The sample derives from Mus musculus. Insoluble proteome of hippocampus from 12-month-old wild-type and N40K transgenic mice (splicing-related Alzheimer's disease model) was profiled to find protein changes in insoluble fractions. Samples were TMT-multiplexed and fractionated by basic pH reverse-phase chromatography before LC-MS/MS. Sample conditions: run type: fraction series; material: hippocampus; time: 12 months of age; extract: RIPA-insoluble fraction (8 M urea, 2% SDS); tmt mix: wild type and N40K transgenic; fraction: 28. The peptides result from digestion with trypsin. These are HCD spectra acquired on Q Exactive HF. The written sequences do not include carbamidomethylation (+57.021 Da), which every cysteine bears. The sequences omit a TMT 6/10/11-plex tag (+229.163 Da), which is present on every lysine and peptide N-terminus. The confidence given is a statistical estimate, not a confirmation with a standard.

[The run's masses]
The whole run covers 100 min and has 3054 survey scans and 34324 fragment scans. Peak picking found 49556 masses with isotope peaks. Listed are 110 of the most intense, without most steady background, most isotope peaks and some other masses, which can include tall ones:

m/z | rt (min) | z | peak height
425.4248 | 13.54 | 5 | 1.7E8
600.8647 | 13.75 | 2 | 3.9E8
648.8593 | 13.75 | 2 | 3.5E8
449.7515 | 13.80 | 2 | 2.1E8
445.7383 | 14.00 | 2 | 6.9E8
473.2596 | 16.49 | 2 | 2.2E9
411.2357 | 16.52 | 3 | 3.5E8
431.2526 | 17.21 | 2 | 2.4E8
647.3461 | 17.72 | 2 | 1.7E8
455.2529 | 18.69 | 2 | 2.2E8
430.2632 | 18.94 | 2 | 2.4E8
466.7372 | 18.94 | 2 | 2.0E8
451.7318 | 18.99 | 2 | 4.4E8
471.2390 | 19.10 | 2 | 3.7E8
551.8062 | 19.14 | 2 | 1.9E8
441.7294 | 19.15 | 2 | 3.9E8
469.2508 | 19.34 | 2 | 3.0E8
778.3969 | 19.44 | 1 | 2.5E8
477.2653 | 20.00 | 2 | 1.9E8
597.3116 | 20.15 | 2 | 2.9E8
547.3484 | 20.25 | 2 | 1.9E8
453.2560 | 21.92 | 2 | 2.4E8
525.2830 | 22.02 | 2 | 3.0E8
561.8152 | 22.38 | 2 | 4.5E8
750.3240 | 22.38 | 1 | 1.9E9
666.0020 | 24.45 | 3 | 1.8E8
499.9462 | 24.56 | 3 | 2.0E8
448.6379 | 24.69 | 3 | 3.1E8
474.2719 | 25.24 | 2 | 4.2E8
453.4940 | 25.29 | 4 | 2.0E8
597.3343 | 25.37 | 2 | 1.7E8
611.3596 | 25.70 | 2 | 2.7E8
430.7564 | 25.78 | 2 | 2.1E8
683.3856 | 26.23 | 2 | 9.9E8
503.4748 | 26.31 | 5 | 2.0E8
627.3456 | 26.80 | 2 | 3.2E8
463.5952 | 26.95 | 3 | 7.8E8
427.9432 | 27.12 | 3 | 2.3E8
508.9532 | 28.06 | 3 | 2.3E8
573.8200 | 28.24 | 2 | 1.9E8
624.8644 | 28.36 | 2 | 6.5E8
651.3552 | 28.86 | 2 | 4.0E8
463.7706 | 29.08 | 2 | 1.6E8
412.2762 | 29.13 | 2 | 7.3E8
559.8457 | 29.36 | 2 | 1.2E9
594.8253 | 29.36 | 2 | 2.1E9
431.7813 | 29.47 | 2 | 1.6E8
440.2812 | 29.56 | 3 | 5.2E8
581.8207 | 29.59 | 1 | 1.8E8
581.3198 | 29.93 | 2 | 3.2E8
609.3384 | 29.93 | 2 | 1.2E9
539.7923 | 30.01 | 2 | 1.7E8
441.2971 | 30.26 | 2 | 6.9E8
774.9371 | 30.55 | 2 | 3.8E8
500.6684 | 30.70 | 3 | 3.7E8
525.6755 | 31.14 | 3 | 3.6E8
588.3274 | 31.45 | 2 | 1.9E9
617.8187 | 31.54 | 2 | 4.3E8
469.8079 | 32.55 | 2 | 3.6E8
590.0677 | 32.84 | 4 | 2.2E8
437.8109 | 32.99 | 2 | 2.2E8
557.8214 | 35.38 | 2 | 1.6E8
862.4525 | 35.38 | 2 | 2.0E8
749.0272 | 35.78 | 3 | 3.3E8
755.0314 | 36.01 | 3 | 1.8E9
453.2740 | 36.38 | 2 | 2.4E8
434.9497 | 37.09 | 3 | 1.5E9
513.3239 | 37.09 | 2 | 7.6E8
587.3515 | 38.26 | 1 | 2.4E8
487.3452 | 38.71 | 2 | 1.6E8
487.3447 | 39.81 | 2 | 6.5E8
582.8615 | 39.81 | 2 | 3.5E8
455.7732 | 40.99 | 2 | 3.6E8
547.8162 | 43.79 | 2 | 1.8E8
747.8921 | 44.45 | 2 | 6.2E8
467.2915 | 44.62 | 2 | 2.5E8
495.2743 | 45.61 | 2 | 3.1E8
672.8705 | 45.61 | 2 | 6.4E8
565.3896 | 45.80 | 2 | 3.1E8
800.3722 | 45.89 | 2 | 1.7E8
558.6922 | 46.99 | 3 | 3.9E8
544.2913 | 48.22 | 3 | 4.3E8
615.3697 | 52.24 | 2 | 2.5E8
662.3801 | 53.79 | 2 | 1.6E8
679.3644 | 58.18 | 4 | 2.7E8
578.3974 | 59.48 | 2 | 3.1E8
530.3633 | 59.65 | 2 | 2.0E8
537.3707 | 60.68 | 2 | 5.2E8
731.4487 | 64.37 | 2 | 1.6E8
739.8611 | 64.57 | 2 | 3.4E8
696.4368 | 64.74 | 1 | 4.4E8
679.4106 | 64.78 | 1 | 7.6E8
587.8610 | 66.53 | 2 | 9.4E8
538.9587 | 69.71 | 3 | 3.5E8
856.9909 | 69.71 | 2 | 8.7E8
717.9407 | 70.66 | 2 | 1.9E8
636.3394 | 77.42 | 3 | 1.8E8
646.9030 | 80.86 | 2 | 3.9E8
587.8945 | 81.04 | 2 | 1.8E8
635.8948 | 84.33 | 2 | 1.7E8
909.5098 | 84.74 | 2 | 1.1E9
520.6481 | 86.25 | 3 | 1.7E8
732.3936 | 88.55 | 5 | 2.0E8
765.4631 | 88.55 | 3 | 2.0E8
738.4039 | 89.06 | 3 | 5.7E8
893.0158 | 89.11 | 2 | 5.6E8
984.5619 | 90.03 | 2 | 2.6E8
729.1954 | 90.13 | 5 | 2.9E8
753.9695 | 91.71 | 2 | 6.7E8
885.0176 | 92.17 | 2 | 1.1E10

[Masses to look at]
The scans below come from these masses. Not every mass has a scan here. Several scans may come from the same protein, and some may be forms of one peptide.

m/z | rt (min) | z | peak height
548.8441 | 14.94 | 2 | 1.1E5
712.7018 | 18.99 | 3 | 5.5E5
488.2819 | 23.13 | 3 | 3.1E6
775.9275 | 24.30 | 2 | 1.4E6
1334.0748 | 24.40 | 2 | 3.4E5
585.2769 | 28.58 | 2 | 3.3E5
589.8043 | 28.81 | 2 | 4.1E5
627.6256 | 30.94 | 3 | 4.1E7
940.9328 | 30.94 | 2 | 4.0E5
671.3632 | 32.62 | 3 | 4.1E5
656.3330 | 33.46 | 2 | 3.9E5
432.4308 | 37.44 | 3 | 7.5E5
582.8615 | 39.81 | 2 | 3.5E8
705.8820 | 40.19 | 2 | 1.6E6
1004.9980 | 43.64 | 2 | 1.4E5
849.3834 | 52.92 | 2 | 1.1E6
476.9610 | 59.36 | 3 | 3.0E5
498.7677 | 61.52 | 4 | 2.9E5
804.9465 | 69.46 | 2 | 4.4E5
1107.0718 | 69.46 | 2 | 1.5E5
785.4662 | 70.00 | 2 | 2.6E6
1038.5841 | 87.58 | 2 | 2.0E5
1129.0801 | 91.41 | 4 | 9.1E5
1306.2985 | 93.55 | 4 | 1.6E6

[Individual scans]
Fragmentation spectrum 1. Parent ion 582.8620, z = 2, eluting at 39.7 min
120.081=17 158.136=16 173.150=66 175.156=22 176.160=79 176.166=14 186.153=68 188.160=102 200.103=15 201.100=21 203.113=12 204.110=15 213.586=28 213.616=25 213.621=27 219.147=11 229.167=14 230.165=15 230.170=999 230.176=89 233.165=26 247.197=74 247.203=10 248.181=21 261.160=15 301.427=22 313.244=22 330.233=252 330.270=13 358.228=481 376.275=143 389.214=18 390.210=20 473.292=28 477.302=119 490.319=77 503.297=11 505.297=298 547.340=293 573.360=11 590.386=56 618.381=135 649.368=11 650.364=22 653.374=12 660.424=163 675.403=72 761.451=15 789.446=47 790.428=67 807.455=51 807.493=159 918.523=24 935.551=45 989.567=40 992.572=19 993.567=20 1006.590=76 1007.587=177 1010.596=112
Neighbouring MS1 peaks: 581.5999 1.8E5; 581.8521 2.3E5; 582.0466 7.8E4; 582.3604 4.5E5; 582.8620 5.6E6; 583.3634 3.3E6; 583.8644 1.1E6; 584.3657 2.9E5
Candidates, best first:
- LFGAGGGK (prob. 99%)
Protein: Charged multivesicular body protein 4b (Chmp4b, Q9D8B3)
What each peak is:
  230.170 cleaved tag
  547.340 b3
  376.275 y1
  618.381 b4
  490.319 b2
  675.403 b5
  590.386 a4
  789.446 b7
  473.292 y3-NH3
  120.081 imm F
  761.451 a7

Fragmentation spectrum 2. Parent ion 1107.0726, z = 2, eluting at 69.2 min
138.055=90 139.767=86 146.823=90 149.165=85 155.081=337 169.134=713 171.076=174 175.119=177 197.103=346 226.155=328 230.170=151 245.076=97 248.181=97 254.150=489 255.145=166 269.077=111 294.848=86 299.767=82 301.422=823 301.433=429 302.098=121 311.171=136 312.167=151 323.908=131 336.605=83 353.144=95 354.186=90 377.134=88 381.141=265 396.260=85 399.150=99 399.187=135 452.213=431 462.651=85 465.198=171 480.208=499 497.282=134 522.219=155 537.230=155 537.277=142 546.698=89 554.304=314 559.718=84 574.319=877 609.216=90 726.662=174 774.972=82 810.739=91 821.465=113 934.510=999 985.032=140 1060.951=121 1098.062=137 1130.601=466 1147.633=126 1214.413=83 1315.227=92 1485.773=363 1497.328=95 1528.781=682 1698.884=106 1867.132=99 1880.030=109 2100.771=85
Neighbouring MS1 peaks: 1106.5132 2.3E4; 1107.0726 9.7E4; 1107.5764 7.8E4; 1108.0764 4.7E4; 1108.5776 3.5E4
Candidates, best first: no peptide assigned

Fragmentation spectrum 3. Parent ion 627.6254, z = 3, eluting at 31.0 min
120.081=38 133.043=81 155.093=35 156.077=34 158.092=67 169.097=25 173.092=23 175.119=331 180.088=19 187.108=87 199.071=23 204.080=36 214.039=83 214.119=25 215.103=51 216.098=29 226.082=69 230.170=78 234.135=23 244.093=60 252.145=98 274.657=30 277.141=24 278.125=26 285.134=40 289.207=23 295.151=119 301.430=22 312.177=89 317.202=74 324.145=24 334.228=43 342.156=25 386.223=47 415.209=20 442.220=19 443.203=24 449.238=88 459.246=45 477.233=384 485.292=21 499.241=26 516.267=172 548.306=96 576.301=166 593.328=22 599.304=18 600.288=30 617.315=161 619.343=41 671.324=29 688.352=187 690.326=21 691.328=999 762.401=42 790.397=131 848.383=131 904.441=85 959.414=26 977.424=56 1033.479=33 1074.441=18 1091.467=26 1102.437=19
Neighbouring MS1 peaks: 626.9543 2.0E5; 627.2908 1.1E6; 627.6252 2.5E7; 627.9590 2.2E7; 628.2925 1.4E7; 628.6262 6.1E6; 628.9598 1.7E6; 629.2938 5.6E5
Candidates, best first:
- SCVDVNECATGFHR (prob. 99%)
Protein: Nidogen-2 (Nid2, O88322)
What each peak is:
  691.328 b4
  477.233 b2
  175.119 y1
  688.352 y6
  516.267 y4
  576.301 b3
  617.315 y5
  790.397 b5
  848.383 y7
  295.151 y2-NH3
  548.306 a3
  312.177 y2
  449.238 a2
  187.108 int VD-CO
  904.441 b6
  133.043 imm C(cam)
  230.170 cleaved tag
  317.202 b1
  226.082 int NE-H2O
  158.092 y1-NH3
  244.093 int NE
  977.424 y8
  215.103 int VD
  459.246 y3
  762.401 a5
  285.134 int FH
  120.081 imm F
  1033.479 b7
  600.288 y5-NH3
  671.324 y6-NH3
  216.098 int NE-CO
  959.414 y8-H2O
  1091.467 y9
  499.241 y4-NH3
  214.119 int VN
  342.156 int GFH
  443.203 int TGFH
  173.092 int AT
  289.207 a1
  442.220 y3-NH3
  599.304 y5-H2O
  1074.441 y9-NH3

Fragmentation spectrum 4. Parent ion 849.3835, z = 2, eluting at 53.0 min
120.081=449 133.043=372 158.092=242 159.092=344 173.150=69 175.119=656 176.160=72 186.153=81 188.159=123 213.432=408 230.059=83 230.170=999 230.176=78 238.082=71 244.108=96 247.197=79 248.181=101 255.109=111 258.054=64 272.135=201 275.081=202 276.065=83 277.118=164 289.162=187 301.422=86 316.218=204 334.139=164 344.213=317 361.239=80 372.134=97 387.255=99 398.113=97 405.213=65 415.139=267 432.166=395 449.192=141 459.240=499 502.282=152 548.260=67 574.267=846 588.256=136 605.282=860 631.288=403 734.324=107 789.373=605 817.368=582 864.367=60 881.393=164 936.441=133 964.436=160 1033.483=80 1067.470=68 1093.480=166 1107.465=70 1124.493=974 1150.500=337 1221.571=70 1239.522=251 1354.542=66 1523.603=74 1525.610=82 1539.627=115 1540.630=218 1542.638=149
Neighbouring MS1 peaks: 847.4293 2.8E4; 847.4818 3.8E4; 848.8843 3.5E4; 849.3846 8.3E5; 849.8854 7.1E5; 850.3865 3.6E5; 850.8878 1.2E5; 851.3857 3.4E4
Candidates, best first:
- NDDGWFEGVCNR (prob. 99%)
Protein: Abl interactor 1 (Abi1, Q8CBW3)
What each peak is:
  230.170 cleaved tag
  1124.493 y9
  605.282 y5
  574.267 b3
  175.119 y1
  789.373 a5
  817.368 b5
  459.240 b2
  120.081 imm F
  631.288 b4
  432.166 y3-NH3
  133.043 imm C(cam)
  159.092 imm W
  1150.500 b8
  344.213 b1
  1239.522 y10
  158.092 y1-NH3
  316.218 a1
  275.081 int CN
  272.135 y2-NH3
  289.162 y2
  1093.480 b7
  277.118 int FE
  881.393 y7
  334.139 int FEG
  964.436 b6
  449.192 y3
  588.256 y5-NH3
  936.441 a6
  734.324 y6
  244.108 int GW
  1107.465 y9-NH3
  1067.470 y8
  548.260 y4
  1354.542 y11
  864.367 y7-NH3

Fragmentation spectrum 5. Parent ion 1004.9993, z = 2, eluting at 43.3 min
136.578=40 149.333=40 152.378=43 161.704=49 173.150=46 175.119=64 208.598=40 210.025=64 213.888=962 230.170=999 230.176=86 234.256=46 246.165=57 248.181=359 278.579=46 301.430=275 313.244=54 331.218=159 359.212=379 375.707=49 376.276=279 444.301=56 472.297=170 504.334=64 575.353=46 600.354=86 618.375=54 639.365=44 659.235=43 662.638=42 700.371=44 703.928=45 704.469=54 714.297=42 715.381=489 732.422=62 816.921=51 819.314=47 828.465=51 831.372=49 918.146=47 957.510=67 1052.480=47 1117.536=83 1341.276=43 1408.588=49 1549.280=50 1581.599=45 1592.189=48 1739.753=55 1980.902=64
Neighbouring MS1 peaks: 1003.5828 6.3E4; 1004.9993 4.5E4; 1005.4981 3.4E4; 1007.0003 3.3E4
Candidates, best first:
- ELQDLECCNNQK (prob. 99%)
Protein: Cilia- and flagella-associated protein 57 (Cfap57, Q9D180)
What each peak is:
  230.170 cleaved tag
  715.381 b4
  359.212 b1
  376.276 y1
  472.297 b2
  331.218 a1
  600.354 b3
  1117.536 b7
  957.510 b6
  504.334 y2
  732.422 y4
  444.301 a2
  618.375 y3
  828.465 b5
  1052.480 y6

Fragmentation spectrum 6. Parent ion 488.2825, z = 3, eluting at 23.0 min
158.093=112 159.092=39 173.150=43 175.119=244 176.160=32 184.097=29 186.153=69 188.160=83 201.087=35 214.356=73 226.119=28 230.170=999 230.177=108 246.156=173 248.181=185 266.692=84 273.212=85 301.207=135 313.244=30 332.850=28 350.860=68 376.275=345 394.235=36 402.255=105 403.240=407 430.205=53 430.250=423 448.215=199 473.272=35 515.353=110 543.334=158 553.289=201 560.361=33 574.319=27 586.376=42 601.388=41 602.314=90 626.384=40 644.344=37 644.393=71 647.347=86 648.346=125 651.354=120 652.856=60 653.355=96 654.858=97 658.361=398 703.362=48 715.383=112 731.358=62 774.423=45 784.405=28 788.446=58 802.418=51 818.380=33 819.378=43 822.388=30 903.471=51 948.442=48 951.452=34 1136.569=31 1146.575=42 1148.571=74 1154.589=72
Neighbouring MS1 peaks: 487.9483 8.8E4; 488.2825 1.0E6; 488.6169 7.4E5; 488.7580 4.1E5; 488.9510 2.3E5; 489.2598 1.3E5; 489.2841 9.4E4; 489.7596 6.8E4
Candidates, best first:
- AELDGSERK (prob. 99%)
Protein: Nidogen-2 (Nid2, O88322)
What each peak is:
  230.170 cleaved tag
  430.250 b2
  403.240 y5 2+
  658.361 b4
  376.275 y1
  543.334 b3
  301.207 b1
  715.383 b5
  515.353 y2-NH3
  402.255 a2
  273.212 a1
  266.692 y2 2+
  644.393 y3-NH3
  788.446 y5-NH3
  430.205 int GSER
  903.471 y6-NH3
  802.418 b6
  774.423 a6
  394.235 y5-H2O 2+
  784.405 b6-H2O

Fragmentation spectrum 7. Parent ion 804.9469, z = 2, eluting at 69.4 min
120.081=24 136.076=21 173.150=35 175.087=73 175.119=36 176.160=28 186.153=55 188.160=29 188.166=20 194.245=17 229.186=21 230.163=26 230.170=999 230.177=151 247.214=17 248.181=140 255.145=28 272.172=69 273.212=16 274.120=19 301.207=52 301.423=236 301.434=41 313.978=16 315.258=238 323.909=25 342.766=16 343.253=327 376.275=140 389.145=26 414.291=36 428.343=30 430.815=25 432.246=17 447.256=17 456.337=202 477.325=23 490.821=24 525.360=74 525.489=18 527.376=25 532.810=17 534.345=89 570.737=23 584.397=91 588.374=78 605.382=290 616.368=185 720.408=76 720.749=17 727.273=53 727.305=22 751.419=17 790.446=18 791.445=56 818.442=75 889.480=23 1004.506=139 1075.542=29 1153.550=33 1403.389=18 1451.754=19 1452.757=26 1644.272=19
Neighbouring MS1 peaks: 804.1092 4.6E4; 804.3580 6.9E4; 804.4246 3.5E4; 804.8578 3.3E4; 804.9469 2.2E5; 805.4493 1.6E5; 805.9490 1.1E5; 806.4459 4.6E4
Candidates, best first:
- LLCW(+15.99)ADAGTK (prob. 90%)
Protein: Nidogen-2 (Nid2, O88322)
What each peak is:
  230.170 cleaved tag
  343.253 b1
  605.382 y4
  315.258 a1
  456.337 b2
  616.368 b3
  376.275 y1
  1004.506 b6
  534.345 y3
  588.374 a3
  720.408 y5
  818.442 b4
  791.445 y6
  1153.550 y8
  428.343 a2
  1075.542 b7
  389.145 int W(+15.99)AD
  477.325 y2
  889.480 b5
  274.120 int LC
  790.446 a4

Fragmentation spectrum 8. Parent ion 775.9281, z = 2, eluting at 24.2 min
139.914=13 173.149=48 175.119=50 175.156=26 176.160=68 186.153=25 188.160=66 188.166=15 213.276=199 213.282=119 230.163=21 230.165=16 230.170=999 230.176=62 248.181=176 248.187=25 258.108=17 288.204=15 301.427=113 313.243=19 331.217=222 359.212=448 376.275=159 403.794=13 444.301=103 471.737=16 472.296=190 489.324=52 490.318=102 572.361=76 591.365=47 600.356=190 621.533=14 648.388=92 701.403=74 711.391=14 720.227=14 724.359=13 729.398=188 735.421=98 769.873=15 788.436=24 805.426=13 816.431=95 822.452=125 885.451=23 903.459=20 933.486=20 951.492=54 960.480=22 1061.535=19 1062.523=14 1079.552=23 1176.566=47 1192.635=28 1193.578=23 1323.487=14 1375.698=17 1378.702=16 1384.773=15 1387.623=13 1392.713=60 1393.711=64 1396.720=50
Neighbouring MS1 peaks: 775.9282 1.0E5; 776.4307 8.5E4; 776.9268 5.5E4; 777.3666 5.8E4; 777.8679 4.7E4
Candidates, best first:
- ELQESSGTNK (prob. 99%)
Protein: Trimethylguanosine synthase (Tgs1, Q923W1)
What each peak is:
  230.170 cleaved tag
  359.212 b1
  331.217 a1
  472.296 b2
  600.356 b3
  729.398 b4
  376.275 y1
  822.452 y6
  444.301 a2
  490.318 y2
  735.421 y5
  816.431 b5
  648.388 y4
  572.361 a3
  701.403 a4
  951.492 y7
  591.365 y3
  1192.635 y9
  788.436 a5
  1079.552 y8
  885.451 b6-H2O
  960.480 b7
  933.486 y7-H2O
  903.459 b6
  1061.535 b8
  258.108 int QE
  1062.523 y8-NH3
  711.391 b4-H2O
  805.426 y6-NH3

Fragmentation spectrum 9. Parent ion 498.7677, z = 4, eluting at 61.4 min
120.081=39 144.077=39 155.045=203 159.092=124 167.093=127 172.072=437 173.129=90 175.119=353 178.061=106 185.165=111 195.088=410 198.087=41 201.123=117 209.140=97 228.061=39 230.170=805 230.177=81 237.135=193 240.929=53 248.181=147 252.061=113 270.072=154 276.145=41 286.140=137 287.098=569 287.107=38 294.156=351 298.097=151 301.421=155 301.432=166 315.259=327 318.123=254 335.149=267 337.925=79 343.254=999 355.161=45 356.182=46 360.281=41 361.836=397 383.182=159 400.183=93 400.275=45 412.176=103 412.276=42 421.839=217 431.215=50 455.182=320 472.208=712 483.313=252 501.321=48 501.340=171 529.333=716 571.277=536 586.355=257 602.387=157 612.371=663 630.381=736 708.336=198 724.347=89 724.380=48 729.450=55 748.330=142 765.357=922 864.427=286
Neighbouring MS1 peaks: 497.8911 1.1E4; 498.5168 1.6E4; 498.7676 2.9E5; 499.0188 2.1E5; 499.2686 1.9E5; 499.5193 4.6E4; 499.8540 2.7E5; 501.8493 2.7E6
Candidates, best first:
- LWTVNGDLVGHVHCR (prob. 99%)
Protein: Lysosomal-trafficking regulator (Lyst, P97412)
What each peak is:
  343.254 b1
  765.357 y6
  230.170 cleaved tag
  630.381 b3
  529.333 b2
  472.208 y3
  612.371 b3-H2O
  287.098 int NGD
  571.277 y4
  172.072 int NG
  195.088 int GH
  175.119 y1
  294.156 int VGH
  315.259 a1
  455.182 y3-NH3
  864.427 y7
  335.149 y2
  318.123 y2-NH3
  708.336 y5
  237.135 int HV
  501.340 a2
  383.182 y6 2+
  602.387 a3
  298.097 int HC
  748.330 y6-NH3
  286.140 y4 2+
  167.093 int GH-CO
  159.092 imm W
  201.123 int TV
  209.140 int HV-CO
  400.183 int NGDL
  173.129 int TV-CO
  729.450 b4
  431.215 int GHVH
  144.077 int NG-CO

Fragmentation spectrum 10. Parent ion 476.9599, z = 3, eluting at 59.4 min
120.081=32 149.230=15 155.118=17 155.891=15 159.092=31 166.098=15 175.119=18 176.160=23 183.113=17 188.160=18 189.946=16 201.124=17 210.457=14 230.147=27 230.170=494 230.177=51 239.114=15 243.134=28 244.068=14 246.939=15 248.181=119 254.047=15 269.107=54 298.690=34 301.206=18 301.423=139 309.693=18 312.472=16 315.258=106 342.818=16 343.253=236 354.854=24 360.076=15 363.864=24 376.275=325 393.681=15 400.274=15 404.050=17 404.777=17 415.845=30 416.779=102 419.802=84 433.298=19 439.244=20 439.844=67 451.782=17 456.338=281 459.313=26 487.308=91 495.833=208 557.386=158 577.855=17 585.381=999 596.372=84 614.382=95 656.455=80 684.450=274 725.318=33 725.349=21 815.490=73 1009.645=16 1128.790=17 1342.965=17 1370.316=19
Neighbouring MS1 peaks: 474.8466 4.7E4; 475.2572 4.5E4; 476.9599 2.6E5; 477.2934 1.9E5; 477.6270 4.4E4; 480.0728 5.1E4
Candidates, best first:
- ILEVMHTK (prob. 98%)
Protein: Dedicator of cytokinesis protein 11 (Dock11, A2AF47)
What each peak is:
  585.381 b3
  230.170 cleaved tag
  376.275 y1
  456.338 b2
  684.450 b4
  343.253 b1
  557.386 a3
  315.258 a1
  614.382 y3
  596.372 y3-H2O
  656.455 a4
  815.490 b5
  269.107 int MH
  298.690 y3-H2O 2+
  243.134 int LE
  459.313 y2-H2O
  239.114 int HT

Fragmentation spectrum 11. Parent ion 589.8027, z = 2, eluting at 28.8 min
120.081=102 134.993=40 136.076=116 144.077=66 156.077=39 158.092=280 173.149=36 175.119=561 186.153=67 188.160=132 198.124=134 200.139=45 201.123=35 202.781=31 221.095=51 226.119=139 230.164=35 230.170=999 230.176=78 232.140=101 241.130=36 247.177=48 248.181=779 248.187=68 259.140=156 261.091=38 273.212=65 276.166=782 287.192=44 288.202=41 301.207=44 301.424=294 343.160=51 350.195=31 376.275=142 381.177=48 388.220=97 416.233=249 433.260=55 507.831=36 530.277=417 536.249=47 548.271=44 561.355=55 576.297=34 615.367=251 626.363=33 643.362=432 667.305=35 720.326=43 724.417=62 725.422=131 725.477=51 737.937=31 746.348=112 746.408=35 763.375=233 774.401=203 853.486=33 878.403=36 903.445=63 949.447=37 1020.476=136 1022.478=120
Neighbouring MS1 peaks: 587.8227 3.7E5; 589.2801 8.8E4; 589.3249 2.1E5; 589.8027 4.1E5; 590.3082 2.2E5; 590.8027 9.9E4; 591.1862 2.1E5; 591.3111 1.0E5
Candidates, best first:
- ADNLMETR (prob. 90%)
Protein: Trimethylguanosine synthase (Tgs1, Q923W1)
What each peak is:
  230.170 cleaved tag
  276.166 y2
  175.119 y1
  643.362 b4
  530.277 b3
  158.092 y1-NH3
  615.367 a4
  416.233 b2
  763.375 y6
  774.401 b5
  259.140 y2-NH3
  746.348 y6-NH3
  273.212 a1
  903.445 b6
  343.160 int DNL
  536.249 y4
  301.207 b1
  261.091 int ME
  878.403 y7
  746.408 a5

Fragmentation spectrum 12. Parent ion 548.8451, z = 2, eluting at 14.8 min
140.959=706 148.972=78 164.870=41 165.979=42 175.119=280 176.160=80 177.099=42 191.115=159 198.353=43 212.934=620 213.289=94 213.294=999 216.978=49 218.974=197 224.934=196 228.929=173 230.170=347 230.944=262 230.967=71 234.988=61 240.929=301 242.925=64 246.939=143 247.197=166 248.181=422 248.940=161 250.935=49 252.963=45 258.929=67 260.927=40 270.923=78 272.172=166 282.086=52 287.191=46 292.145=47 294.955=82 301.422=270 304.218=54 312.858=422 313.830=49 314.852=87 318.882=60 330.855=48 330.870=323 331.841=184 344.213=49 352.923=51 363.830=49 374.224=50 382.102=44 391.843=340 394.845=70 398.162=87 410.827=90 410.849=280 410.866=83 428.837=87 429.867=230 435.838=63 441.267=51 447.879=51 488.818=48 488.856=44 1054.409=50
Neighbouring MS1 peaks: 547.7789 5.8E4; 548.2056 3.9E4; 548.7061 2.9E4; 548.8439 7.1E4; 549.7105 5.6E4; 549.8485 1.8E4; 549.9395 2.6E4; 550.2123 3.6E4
Candidates, best first: no confident match

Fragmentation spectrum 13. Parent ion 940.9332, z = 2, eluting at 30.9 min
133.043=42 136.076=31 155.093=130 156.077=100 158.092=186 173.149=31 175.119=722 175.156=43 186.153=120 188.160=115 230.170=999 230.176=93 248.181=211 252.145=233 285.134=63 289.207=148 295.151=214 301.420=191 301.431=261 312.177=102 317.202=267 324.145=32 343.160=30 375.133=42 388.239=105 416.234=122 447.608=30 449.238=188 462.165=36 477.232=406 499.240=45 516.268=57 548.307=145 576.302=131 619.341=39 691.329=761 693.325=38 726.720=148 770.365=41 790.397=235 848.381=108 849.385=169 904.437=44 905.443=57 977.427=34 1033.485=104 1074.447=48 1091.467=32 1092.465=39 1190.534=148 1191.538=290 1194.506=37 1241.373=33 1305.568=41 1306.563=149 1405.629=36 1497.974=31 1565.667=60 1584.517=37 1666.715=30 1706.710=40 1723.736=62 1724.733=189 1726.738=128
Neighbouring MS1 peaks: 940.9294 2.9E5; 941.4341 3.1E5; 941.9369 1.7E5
The same neutral mass as scan 3, at another charge and at about the same time. Shared peaks include that scan's b6, b7, y1, y2, y4, y7, y8 and y9.
Candidates, best first:
- SCVDVNECATGFHR (prob. 99%)
Protein: Nidogen-2 (Nid2, O88322)
What each peak is:
  230.170 cleaved tag
  691.329 b4
  175.119 y1
  477.232 b2
  317.202 b1
  790.397 b5
  295.151 y2-NH3
  449.238 a2
  158.092 y1-NH3
  1190.534 y10
  289.207 a1
  548.307 a3
  576.302 b3
  848.381 y7
  1033.485 b7
  312.177 y2
  285.134 int FH
  516.268 y4
  1074.447 y9-NH3
  499.240 y4-NH3
  904.437 b6
  133.043 imm C(cam)
  375.133 int CVD
  1305.568 y11
  1092.465 y9 iso1
  462.165 int ECAT
  977.427 y8
  1091.467 y9
  343.160 int VNE

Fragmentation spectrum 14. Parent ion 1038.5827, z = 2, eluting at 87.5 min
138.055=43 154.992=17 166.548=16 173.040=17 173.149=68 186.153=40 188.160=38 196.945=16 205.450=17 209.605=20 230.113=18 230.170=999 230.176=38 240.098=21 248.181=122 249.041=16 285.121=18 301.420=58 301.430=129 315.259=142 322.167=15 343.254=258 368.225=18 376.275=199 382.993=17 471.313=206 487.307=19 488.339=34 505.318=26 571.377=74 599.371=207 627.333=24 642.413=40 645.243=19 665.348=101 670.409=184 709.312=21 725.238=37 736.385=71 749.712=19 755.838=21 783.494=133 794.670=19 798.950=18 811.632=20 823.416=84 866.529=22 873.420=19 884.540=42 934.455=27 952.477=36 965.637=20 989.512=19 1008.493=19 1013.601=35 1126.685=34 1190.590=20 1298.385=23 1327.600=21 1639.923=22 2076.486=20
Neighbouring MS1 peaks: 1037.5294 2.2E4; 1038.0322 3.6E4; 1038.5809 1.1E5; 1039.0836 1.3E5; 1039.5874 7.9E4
Candidates, best first:
- LQQALTQLQSACEK (prob. 99%)
Protein: Angiomotin-like protein 1 (Amotl1, Q9D4H4)
What each peak is:
  230.170 cleaved tag
  343.254 b1
  599.371 b3
  471.313 b2
  376.275 y1
  670.409 b4
  315.259 a1
  783.494 b5
  665.348 y3
  823.416 y5
  571.377 a3
  736.385 y4
  884.540 b6
  642.413 a4
  934.455 y6-NH3
  505.318 y2
  866.529 b6-H2O
  487.307 y2-H2O
  230.113 int TQ

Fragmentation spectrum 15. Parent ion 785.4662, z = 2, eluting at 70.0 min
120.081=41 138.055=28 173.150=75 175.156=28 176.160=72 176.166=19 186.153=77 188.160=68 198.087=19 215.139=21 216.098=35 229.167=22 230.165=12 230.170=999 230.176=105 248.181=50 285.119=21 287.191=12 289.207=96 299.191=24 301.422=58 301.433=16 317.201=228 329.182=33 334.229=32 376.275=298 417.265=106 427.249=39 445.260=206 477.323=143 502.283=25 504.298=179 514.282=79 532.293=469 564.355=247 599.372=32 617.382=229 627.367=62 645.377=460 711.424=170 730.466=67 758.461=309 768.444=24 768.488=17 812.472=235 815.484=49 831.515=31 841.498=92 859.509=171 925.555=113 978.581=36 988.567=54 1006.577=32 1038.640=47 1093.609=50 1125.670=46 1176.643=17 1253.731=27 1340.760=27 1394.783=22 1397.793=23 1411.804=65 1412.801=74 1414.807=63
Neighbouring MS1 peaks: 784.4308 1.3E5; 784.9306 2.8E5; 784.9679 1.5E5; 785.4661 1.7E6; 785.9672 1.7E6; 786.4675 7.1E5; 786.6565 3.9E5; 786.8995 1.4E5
Candidates, best first:
- SQSLLTFSTK (prob. 99%)
Protein: WD repeat-containing protein 75 (Wdr75, Q3U821)
What each peak is:
  230.170 cleaved tag
  532.293 b3
  645.377 b4
  758.461 b5
  376.275 y1
  564.355 y3
  812.472 y5
  617.382 a4
  317.201 b1
  445.260 b2
  504.298 a3
  859.509 b6
  711.424 y4
  477.323 y2
  925.555 y6
  417.265 a2
  289.207 a1
  841.498 b6-H2O
  514.282 b3-H2O
  730.466 a5
  627.367 y9 2+
  988.567 b7-H2O
  1093.609 b8
  1038.640 y7
  1125.670 y8
  120.081 imm F
  427.249 b2-H2O
  978.581 a7
  216.098 int QS
  329.182 int QSL
  1006.577 b7
  831.515 a6
  1253.731 y9
  215.139 int LT
  198.087 int QS-H2O
  1176.643 b9-H2O

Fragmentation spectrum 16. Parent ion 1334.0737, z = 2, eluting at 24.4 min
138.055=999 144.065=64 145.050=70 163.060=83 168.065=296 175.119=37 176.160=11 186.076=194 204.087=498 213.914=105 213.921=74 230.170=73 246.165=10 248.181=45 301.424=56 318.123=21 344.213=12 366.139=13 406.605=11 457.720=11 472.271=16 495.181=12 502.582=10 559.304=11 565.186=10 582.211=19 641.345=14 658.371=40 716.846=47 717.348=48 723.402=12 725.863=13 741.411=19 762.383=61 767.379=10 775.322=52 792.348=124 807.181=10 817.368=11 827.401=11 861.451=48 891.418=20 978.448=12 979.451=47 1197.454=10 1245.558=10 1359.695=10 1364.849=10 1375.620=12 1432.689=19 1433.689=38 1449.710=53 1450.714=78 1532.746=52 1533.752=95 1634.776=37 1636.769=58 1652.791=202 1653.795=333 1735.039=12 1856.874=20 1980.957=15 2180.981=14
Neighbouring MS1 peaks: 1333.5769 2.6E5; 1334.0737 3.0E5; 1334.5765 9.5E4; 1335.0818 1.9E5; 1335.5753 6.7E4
Candidates, best first:
- N(+1216.42)QSVPLSCCR isolated at M+1 (prob. 90%)
Protein: Tetraspanin-3 (Tspan3, Q9QY33)
What each peak is:
  138.055 HexNAc fragment
  204.087 HexNAc
  1653.795 Y1 iso1
  168.065 HexNAc-2H2O
  1652.791 Y1
  186.076 HexNAc-H2O
  792.348 y6
  1450.714 Y0 iso1
  230.170 cleaved tag
  144.065 HexNAc fragment
  1449.710 Y0
  775.322 y6-NH3
  979.451 y8 iso1
  658.371 b4
  175.119 y1
  318.123 y2-NH3
  891.418 y7
  582.211 y4
  472.271 b2
  641.345 b4-NH3
  366.139 HexHexNAc
  344.213 b1
  978.448 y8
  495.181 y3
  559.304 b3
  565.186 y4-NH3

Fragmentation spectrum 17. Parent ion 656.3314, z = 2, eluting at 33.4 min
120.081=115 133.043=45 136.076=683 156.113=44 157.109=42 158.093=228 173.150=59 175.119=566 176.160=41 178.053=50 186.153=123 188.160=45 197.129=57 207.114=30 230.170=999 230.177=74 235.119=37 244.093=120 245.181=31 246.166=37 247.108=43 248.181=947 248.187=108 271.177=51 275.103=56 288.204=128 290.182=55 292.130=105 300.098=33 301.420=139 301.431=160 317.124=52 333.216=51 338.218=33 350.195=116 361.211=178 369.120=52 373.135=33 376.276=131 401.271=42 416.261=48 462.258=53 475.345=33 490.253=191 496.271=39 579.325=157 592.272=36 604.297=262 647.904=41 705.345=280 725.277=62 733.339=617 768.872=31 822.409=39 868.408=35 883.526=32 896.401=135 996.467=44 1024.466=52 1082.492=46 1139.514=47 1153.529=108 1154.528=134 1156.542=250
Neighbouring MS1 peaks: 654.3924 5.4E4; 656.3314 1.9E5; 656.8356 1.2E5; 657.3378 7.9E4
Candidates, best first:
- MENEYQLR (prob. 99%)
Protein: Cilia- and flagella-associated protein 57 (Cfap57, Q9D180)
What each peak is:
  230.170 cleaved tag
  136.076 imm Y
  733.339 b4
  175.119 y1
  705.345 a4
  604.297 b3
  158.093 y1-NH3
  490.253 b2
  361.211 b1
  579.325 y4
  896.401 b5
  288.204 y2
  462.258 a2
  1024.466 b6
  333.216 a1
  271.177 y2-NH3
  416.261 y3
  996.467 a6
  157.109 y1-H2O
  822.409 y6
  868.408 a5
  373.135 int ENE

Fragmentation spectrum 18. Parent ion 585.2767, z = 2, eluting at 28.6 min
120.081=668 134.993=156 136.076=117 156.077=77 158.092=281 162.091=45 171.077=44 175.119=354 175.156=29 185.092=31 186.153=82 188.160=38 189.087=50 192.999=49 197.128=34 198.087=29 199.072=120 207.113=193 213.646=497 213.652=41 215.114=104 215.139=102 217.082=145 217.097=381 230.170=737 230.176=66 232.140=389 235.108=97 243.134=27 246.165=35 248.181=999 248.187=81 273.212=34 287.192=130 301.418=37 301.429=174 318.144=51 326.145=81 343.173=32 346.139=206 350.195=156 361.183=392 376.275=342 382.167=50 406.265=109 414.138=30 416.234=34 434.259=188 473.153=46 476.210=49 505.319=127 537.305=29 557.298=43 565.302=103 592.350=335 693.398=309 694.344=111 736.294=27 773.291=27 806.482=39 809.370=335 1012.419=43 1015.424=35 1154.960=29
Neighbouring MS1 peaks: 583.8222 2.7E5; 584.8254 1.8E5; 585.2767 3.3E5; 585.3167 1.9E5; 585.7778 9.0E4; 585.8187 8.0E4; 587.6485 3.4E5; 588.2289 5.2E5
Candidates, best first:
- GFMEDEGR (prob. 99%)
Protein: General transcription factor 3C polypeptide 1 (Gtf3c1, Q8K284)
What each peak is:
  230.170 cleaved tag
  120.081 imm F
  361.183 y3
  232.140 y2
  175.119 y1
  809.370 b5
  158.092 y1-NH3
  434.259 b2
  287.192 b1
  694.344 b4
  406.265 a2
  215.114 y2-NH3
  565.302 b3
  476.210 y4
  343.173 y3-H2O
  537.305 a3
  736.294 y6

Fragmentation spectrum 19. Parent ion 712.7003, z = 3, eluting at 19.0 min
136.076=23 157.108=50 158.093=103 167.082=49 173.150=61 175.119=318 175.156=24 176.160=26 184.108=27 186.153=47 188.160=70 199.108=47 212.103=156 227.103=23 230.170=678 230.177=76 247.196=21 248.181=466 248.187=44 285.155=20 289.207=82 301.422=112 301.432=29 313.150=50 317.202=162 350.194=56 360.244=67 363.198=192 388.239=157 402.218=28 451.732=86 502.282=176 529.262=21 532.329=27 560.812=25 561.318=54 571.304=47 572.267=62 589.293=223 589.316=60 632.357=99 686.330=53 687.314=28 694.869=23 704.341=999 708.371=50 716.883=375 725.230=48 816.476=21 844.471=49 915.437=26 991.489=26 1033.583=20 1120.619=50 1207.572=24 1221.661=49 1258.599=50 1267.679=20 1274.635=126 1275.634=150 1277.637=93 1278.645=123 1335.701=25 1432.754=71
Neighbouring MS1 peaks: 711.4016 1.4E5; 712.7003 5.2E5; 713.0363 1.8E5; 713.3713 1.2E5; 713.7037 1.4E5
Candidates, best first:
- SANSDPNTSSKPESTR (prob. 99%)
Protein: General transcription factor 3C polypeptide 1 (Gtf3c1, Q8K284)
What each peak is:
  704.341 b5
  230.170 cleaved tag
  716.883 y11 2+
  175.119 y1
  589.293 y5
  363.198 y3
  502.282 b3
  317.202 b1
  388.239 b2
  212.103 int PN
  158.093 y1-NH3
  289.207 a1
  1432.754 y11
  360.244 a2
  572.267 y5-NH3
  589.316 b4
  561.318 a4
  686.330 b5-H2O
  157.108 y1-H2O
  708.371 y11-NH3 2+
  1120.619 y8
  313.150 int PNT
  844.471 int PNTSSK
  1221.661 y9
  199.108 int PE-CO
  571.304 b4-H2O
  687.314 b5-NH3
  184.108 int PN-CO
  532.329 int SSK
  915.437 b7
  1335.701 y10
  560.812 y8 2+
  227.103 int PE
  1033.583 y7

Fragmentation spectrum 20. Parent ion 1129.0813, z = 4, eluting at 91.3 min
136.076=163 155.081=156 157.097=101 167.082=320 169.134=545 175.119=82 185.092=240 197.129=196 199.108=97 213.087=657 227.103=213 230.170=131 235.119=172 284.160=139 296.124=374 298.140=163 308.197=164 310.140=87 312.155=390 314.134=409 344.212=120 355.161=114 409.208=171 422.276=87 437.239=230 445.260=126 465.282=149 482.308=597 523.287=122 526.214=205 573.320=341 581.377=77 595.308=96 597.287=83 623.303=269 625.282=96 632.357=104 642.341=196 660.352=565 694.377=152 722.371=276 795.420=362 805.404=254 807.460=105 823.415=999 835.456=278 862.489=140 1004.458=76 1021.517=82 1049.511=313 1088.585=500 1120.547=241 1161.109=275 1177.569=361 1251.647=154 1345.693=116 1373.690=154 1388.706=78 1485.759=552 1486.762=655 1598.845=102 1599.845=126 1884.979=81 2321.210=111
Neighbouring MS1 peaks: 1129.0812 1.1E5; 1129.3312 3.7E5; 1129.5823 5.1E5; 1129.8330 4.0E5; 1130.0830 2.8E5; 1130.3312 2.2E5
Candidates, best first:
- NTQSYPEAGPVPSEPDVPVPPLEGEVLPHYPESGHVPPLR (prob. 90%)
Protein: Nidogen-2 (Nid2, O88322)
What each peak is:
  823.415 b5
  213.087 int PD
  1486.762 y13 iso1
  482.308 y4
  660.352 b4
  1485.759 y13
  169.134 int PV-CO
  1088.585 y10
  314.134 int PSE
  312.155 int PDV
  296.124 int PSE-H2O
  795.420 a5
  1177.569 b9
  573.320 b3
  167.082 int PS-H2O
  1049.511 b7
  623.303 int PPLEGE
  805.404 b5-H2O
  1120.547 b8
  185.092 int PS
  437.239 int PPLE
  227.103 int PE
  526.214 int PSEPD
  642.341 b4-H2O
  197.129 int PV
  235.119 int PH
  409.208 int PDVP
  308.197 int PPL
  298.140 int PEA
  136.076 imm Y
  155.081 int GP
  1251.647 y11
  1373.690 b11
  465.282 y4-NH3
  862.489 y8
  284.160 int VPS
  230.170 cleaved tag
  445.260 b2
  1599.845 y14 iso1
  344.212 b1
  1345.693 a11
  355.161 int PEAG
  632.357 a4
  1598.845 y14
  157.097 int PS-CO
  199.108 int PE-CO
  625.282 int PSEPDV
  1021.517 a7
  175.119 y1
  1388.706 y12
  581.377 y5

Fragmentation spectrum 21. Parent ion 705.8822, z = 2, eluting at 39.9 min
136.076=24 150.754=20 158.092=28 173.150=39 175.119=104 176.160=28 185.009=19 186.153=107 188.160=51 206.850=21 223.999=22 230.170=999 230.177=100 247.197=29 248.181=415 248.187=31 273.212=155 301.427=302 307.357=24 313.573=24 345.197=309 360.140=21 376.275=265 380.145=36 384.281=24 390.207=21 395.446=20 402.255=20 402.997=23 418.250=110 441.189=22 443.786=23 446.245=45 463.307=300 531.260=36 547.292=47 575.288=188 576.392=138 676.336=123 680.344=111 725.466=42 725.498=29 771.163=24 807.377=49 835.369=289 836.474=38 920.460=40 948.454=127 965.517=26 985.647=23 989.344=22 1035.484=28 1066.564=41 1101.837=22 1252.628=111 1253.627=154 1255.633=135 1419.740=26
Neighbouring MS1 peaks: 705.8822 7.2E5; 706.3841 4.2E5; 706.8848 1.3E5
Candidates, best first:
- DTEEMLSK (prob. 99%)
Protein: Charged multivesicular body protein 4b (Chmp4b, Q9D8B3)
What each peak is:
  230.170 cleaved tag
  345.197 b1
  463.307 y2
  835.369 b5
  376.275 y1
  575.288 b3
  576.392 y3
  948.454 b6
  418.250 a2
  807.377 a5
  547.292 a3
  446.245 b2
  1066.564 y7
  920.460 a6
  836.474 y5
  1035.484 b7
  965.517 y6
  360.140 int TEE

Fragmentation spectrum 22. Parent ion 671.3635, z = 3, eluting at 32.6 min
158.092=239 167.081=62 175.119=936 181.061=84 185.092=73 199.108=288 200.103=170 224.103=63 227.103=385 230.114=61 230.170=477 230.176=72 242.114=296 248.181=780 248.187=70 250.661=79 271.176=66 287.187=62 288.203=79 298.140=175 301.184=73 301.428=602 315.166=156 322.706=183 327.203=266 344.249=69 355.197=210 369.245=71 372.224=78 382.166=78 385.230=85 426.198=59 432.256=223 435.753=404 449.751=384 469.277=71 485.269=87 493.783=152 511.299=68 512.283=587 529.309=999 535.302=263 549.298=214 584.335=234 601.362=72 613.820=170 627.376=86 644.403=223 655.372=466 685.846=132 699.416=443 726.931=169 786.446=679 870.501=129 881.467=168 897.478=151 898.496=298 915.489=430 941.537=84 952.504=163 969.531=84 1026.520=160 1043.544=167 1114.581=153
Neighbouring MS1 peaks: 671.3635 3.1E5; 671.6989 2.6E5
Candidates, best first:
- RNTAPEAQESGLPSGLR (prob. 99%)
Protein: Ankyrin repeat domain 34A (Ankrd34a, B2RW11)
What each peak is:
  529.309 y5
  175.119 y1
  786.446 y8
  512.283 y5-NH3
  230.170 cleaved tag
  655.372 b4-NH3
  699.416 y7
  915.489 y9
  227.103 int PE
  449.751 b6 2+
  898.496 b6
  242.114 int PSG
  199.108 int PE-CO
  158.092 y1-NH3
  584.335 b3-NH3
  432.256 y4
  549.298 b8 2+
  355.197 int SGLP
  298.140 int APE
  200.103 int AQ
  613.820 b9 2+
  881.467 b6-NH3
  1043.544 y10
  952.504 b7-NH3
  1026.520 y10-NH3
  1114.581 y11
  897.478 y9-H2O
  685.846 b11 2+
  870.501 a6
  485.269 b7 2+
  385.230 b5 2+
  941.537 a7
  969.531 b7
  250.661 b2 2+
  288.203 y2
  301.184 b3 2+
  185.092 int PS
  601.362 b3
  511.299 y5-H2O
  271.176 y2-NH3
  224.103 int PSG-H2O
  167.081 int PS-H2O
  426.198 int PEAQ

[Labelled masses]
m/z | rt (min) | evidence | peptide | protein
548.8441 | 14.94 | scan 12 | not assigned | -
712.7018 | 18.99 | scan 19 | SANSDPNTSSKPESTR | Gtf3c1
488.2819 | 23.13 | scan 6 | AELDGSERK | Nid2
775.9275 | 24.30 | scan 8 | ELQESSGTNK | Tgs1
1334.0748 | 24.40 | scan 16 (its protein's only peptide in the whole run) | N(+1216.42)QSVPLSCCR isolated at M+1 | Tspan3 (rests on one peptide)
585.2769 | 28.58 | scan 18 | GFMEDEGR | Gtf3c1
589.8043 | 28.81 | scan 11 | ADNLMETR | Tgs1
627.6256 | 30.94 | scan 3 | SCVDVNECATGFHR | Nid2
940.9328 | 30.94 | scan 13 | SCVDVNECATGFHR | Nid2
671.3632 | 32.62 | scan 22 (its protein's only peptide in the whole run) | RNTAPEAQESGLPSGLR | Ankrd34a (rests on one peptide)
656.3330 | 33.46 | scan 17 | MENEYQLR | Cfap57
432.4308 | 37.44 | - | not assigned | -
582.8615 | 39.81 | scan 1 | LFGAGGGK | Chmp4b
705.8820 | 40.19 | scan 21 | DTEEMLSK | Chmp4b
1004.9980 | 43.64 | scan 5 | ELQDLECCNNQK | Cfap57
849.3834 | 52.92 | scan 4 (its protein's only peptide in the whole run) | NDDGWFEGVCNR | Abi1 (rests on one peptide)
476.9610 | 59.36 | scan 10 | ILEVMHTK | Dock11
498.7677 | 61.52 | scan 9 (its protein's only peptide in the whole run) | LWTVNGDLVGHVHCR | Lyst (rests on one peptide)
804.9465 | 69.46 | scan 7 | LLCW(+15.99)ADAGTK | Nid2
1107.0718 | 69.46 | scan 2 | not assigned | -
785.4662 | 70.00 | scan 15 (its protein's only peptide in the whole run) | SQSLLTFSTK | Wdr75 (rests on one peptide)
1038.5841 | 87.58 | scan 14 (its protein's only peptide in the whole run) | LQQALTQLQSACEK | Amotl1 (rests on one peptide)
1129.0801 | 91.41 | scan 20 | NTQSYPEAGPVPSEPDVPVPPLEGEVLPHYPESGHVPPLR | Nid2
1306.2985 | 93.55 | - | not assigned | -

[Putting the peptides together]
- Scans 1 and 21: 2 peptides of Charged multivesicular body protein 4b (Chmp4b, Q9D8B3). These scans cover residues 7-14 and 31-38 of its 224 residues.
- Scans 3, 6, 7, 13 and 20: 4 peptides of Nidogen-2 (Nid2, O88322). These scans cover residues 443-482, 821-834, 1241-1249 and 1315-1324 of its 1403 residues.
- Scans 5 and 17: 2 peptides of Cilia- and flagella-associated protein 57 (Cfap57, Q9D180). These scans cover residues 712-719 and 775-786 of its 1249 residues.
- Scans 8 and 11: 2 peptides of Trimethylguanosine synthase (Tgs1, Q923W1). These scans cover residues 381-390 and 553-560 of its 853 residues.
- Scans 18 and 19: 2 peptides of General transcription factor 3C polypeptide 1 (Gtf3c1, Q8K284). These scans cover residues 418-425 and 748-763 of its 2101 residues.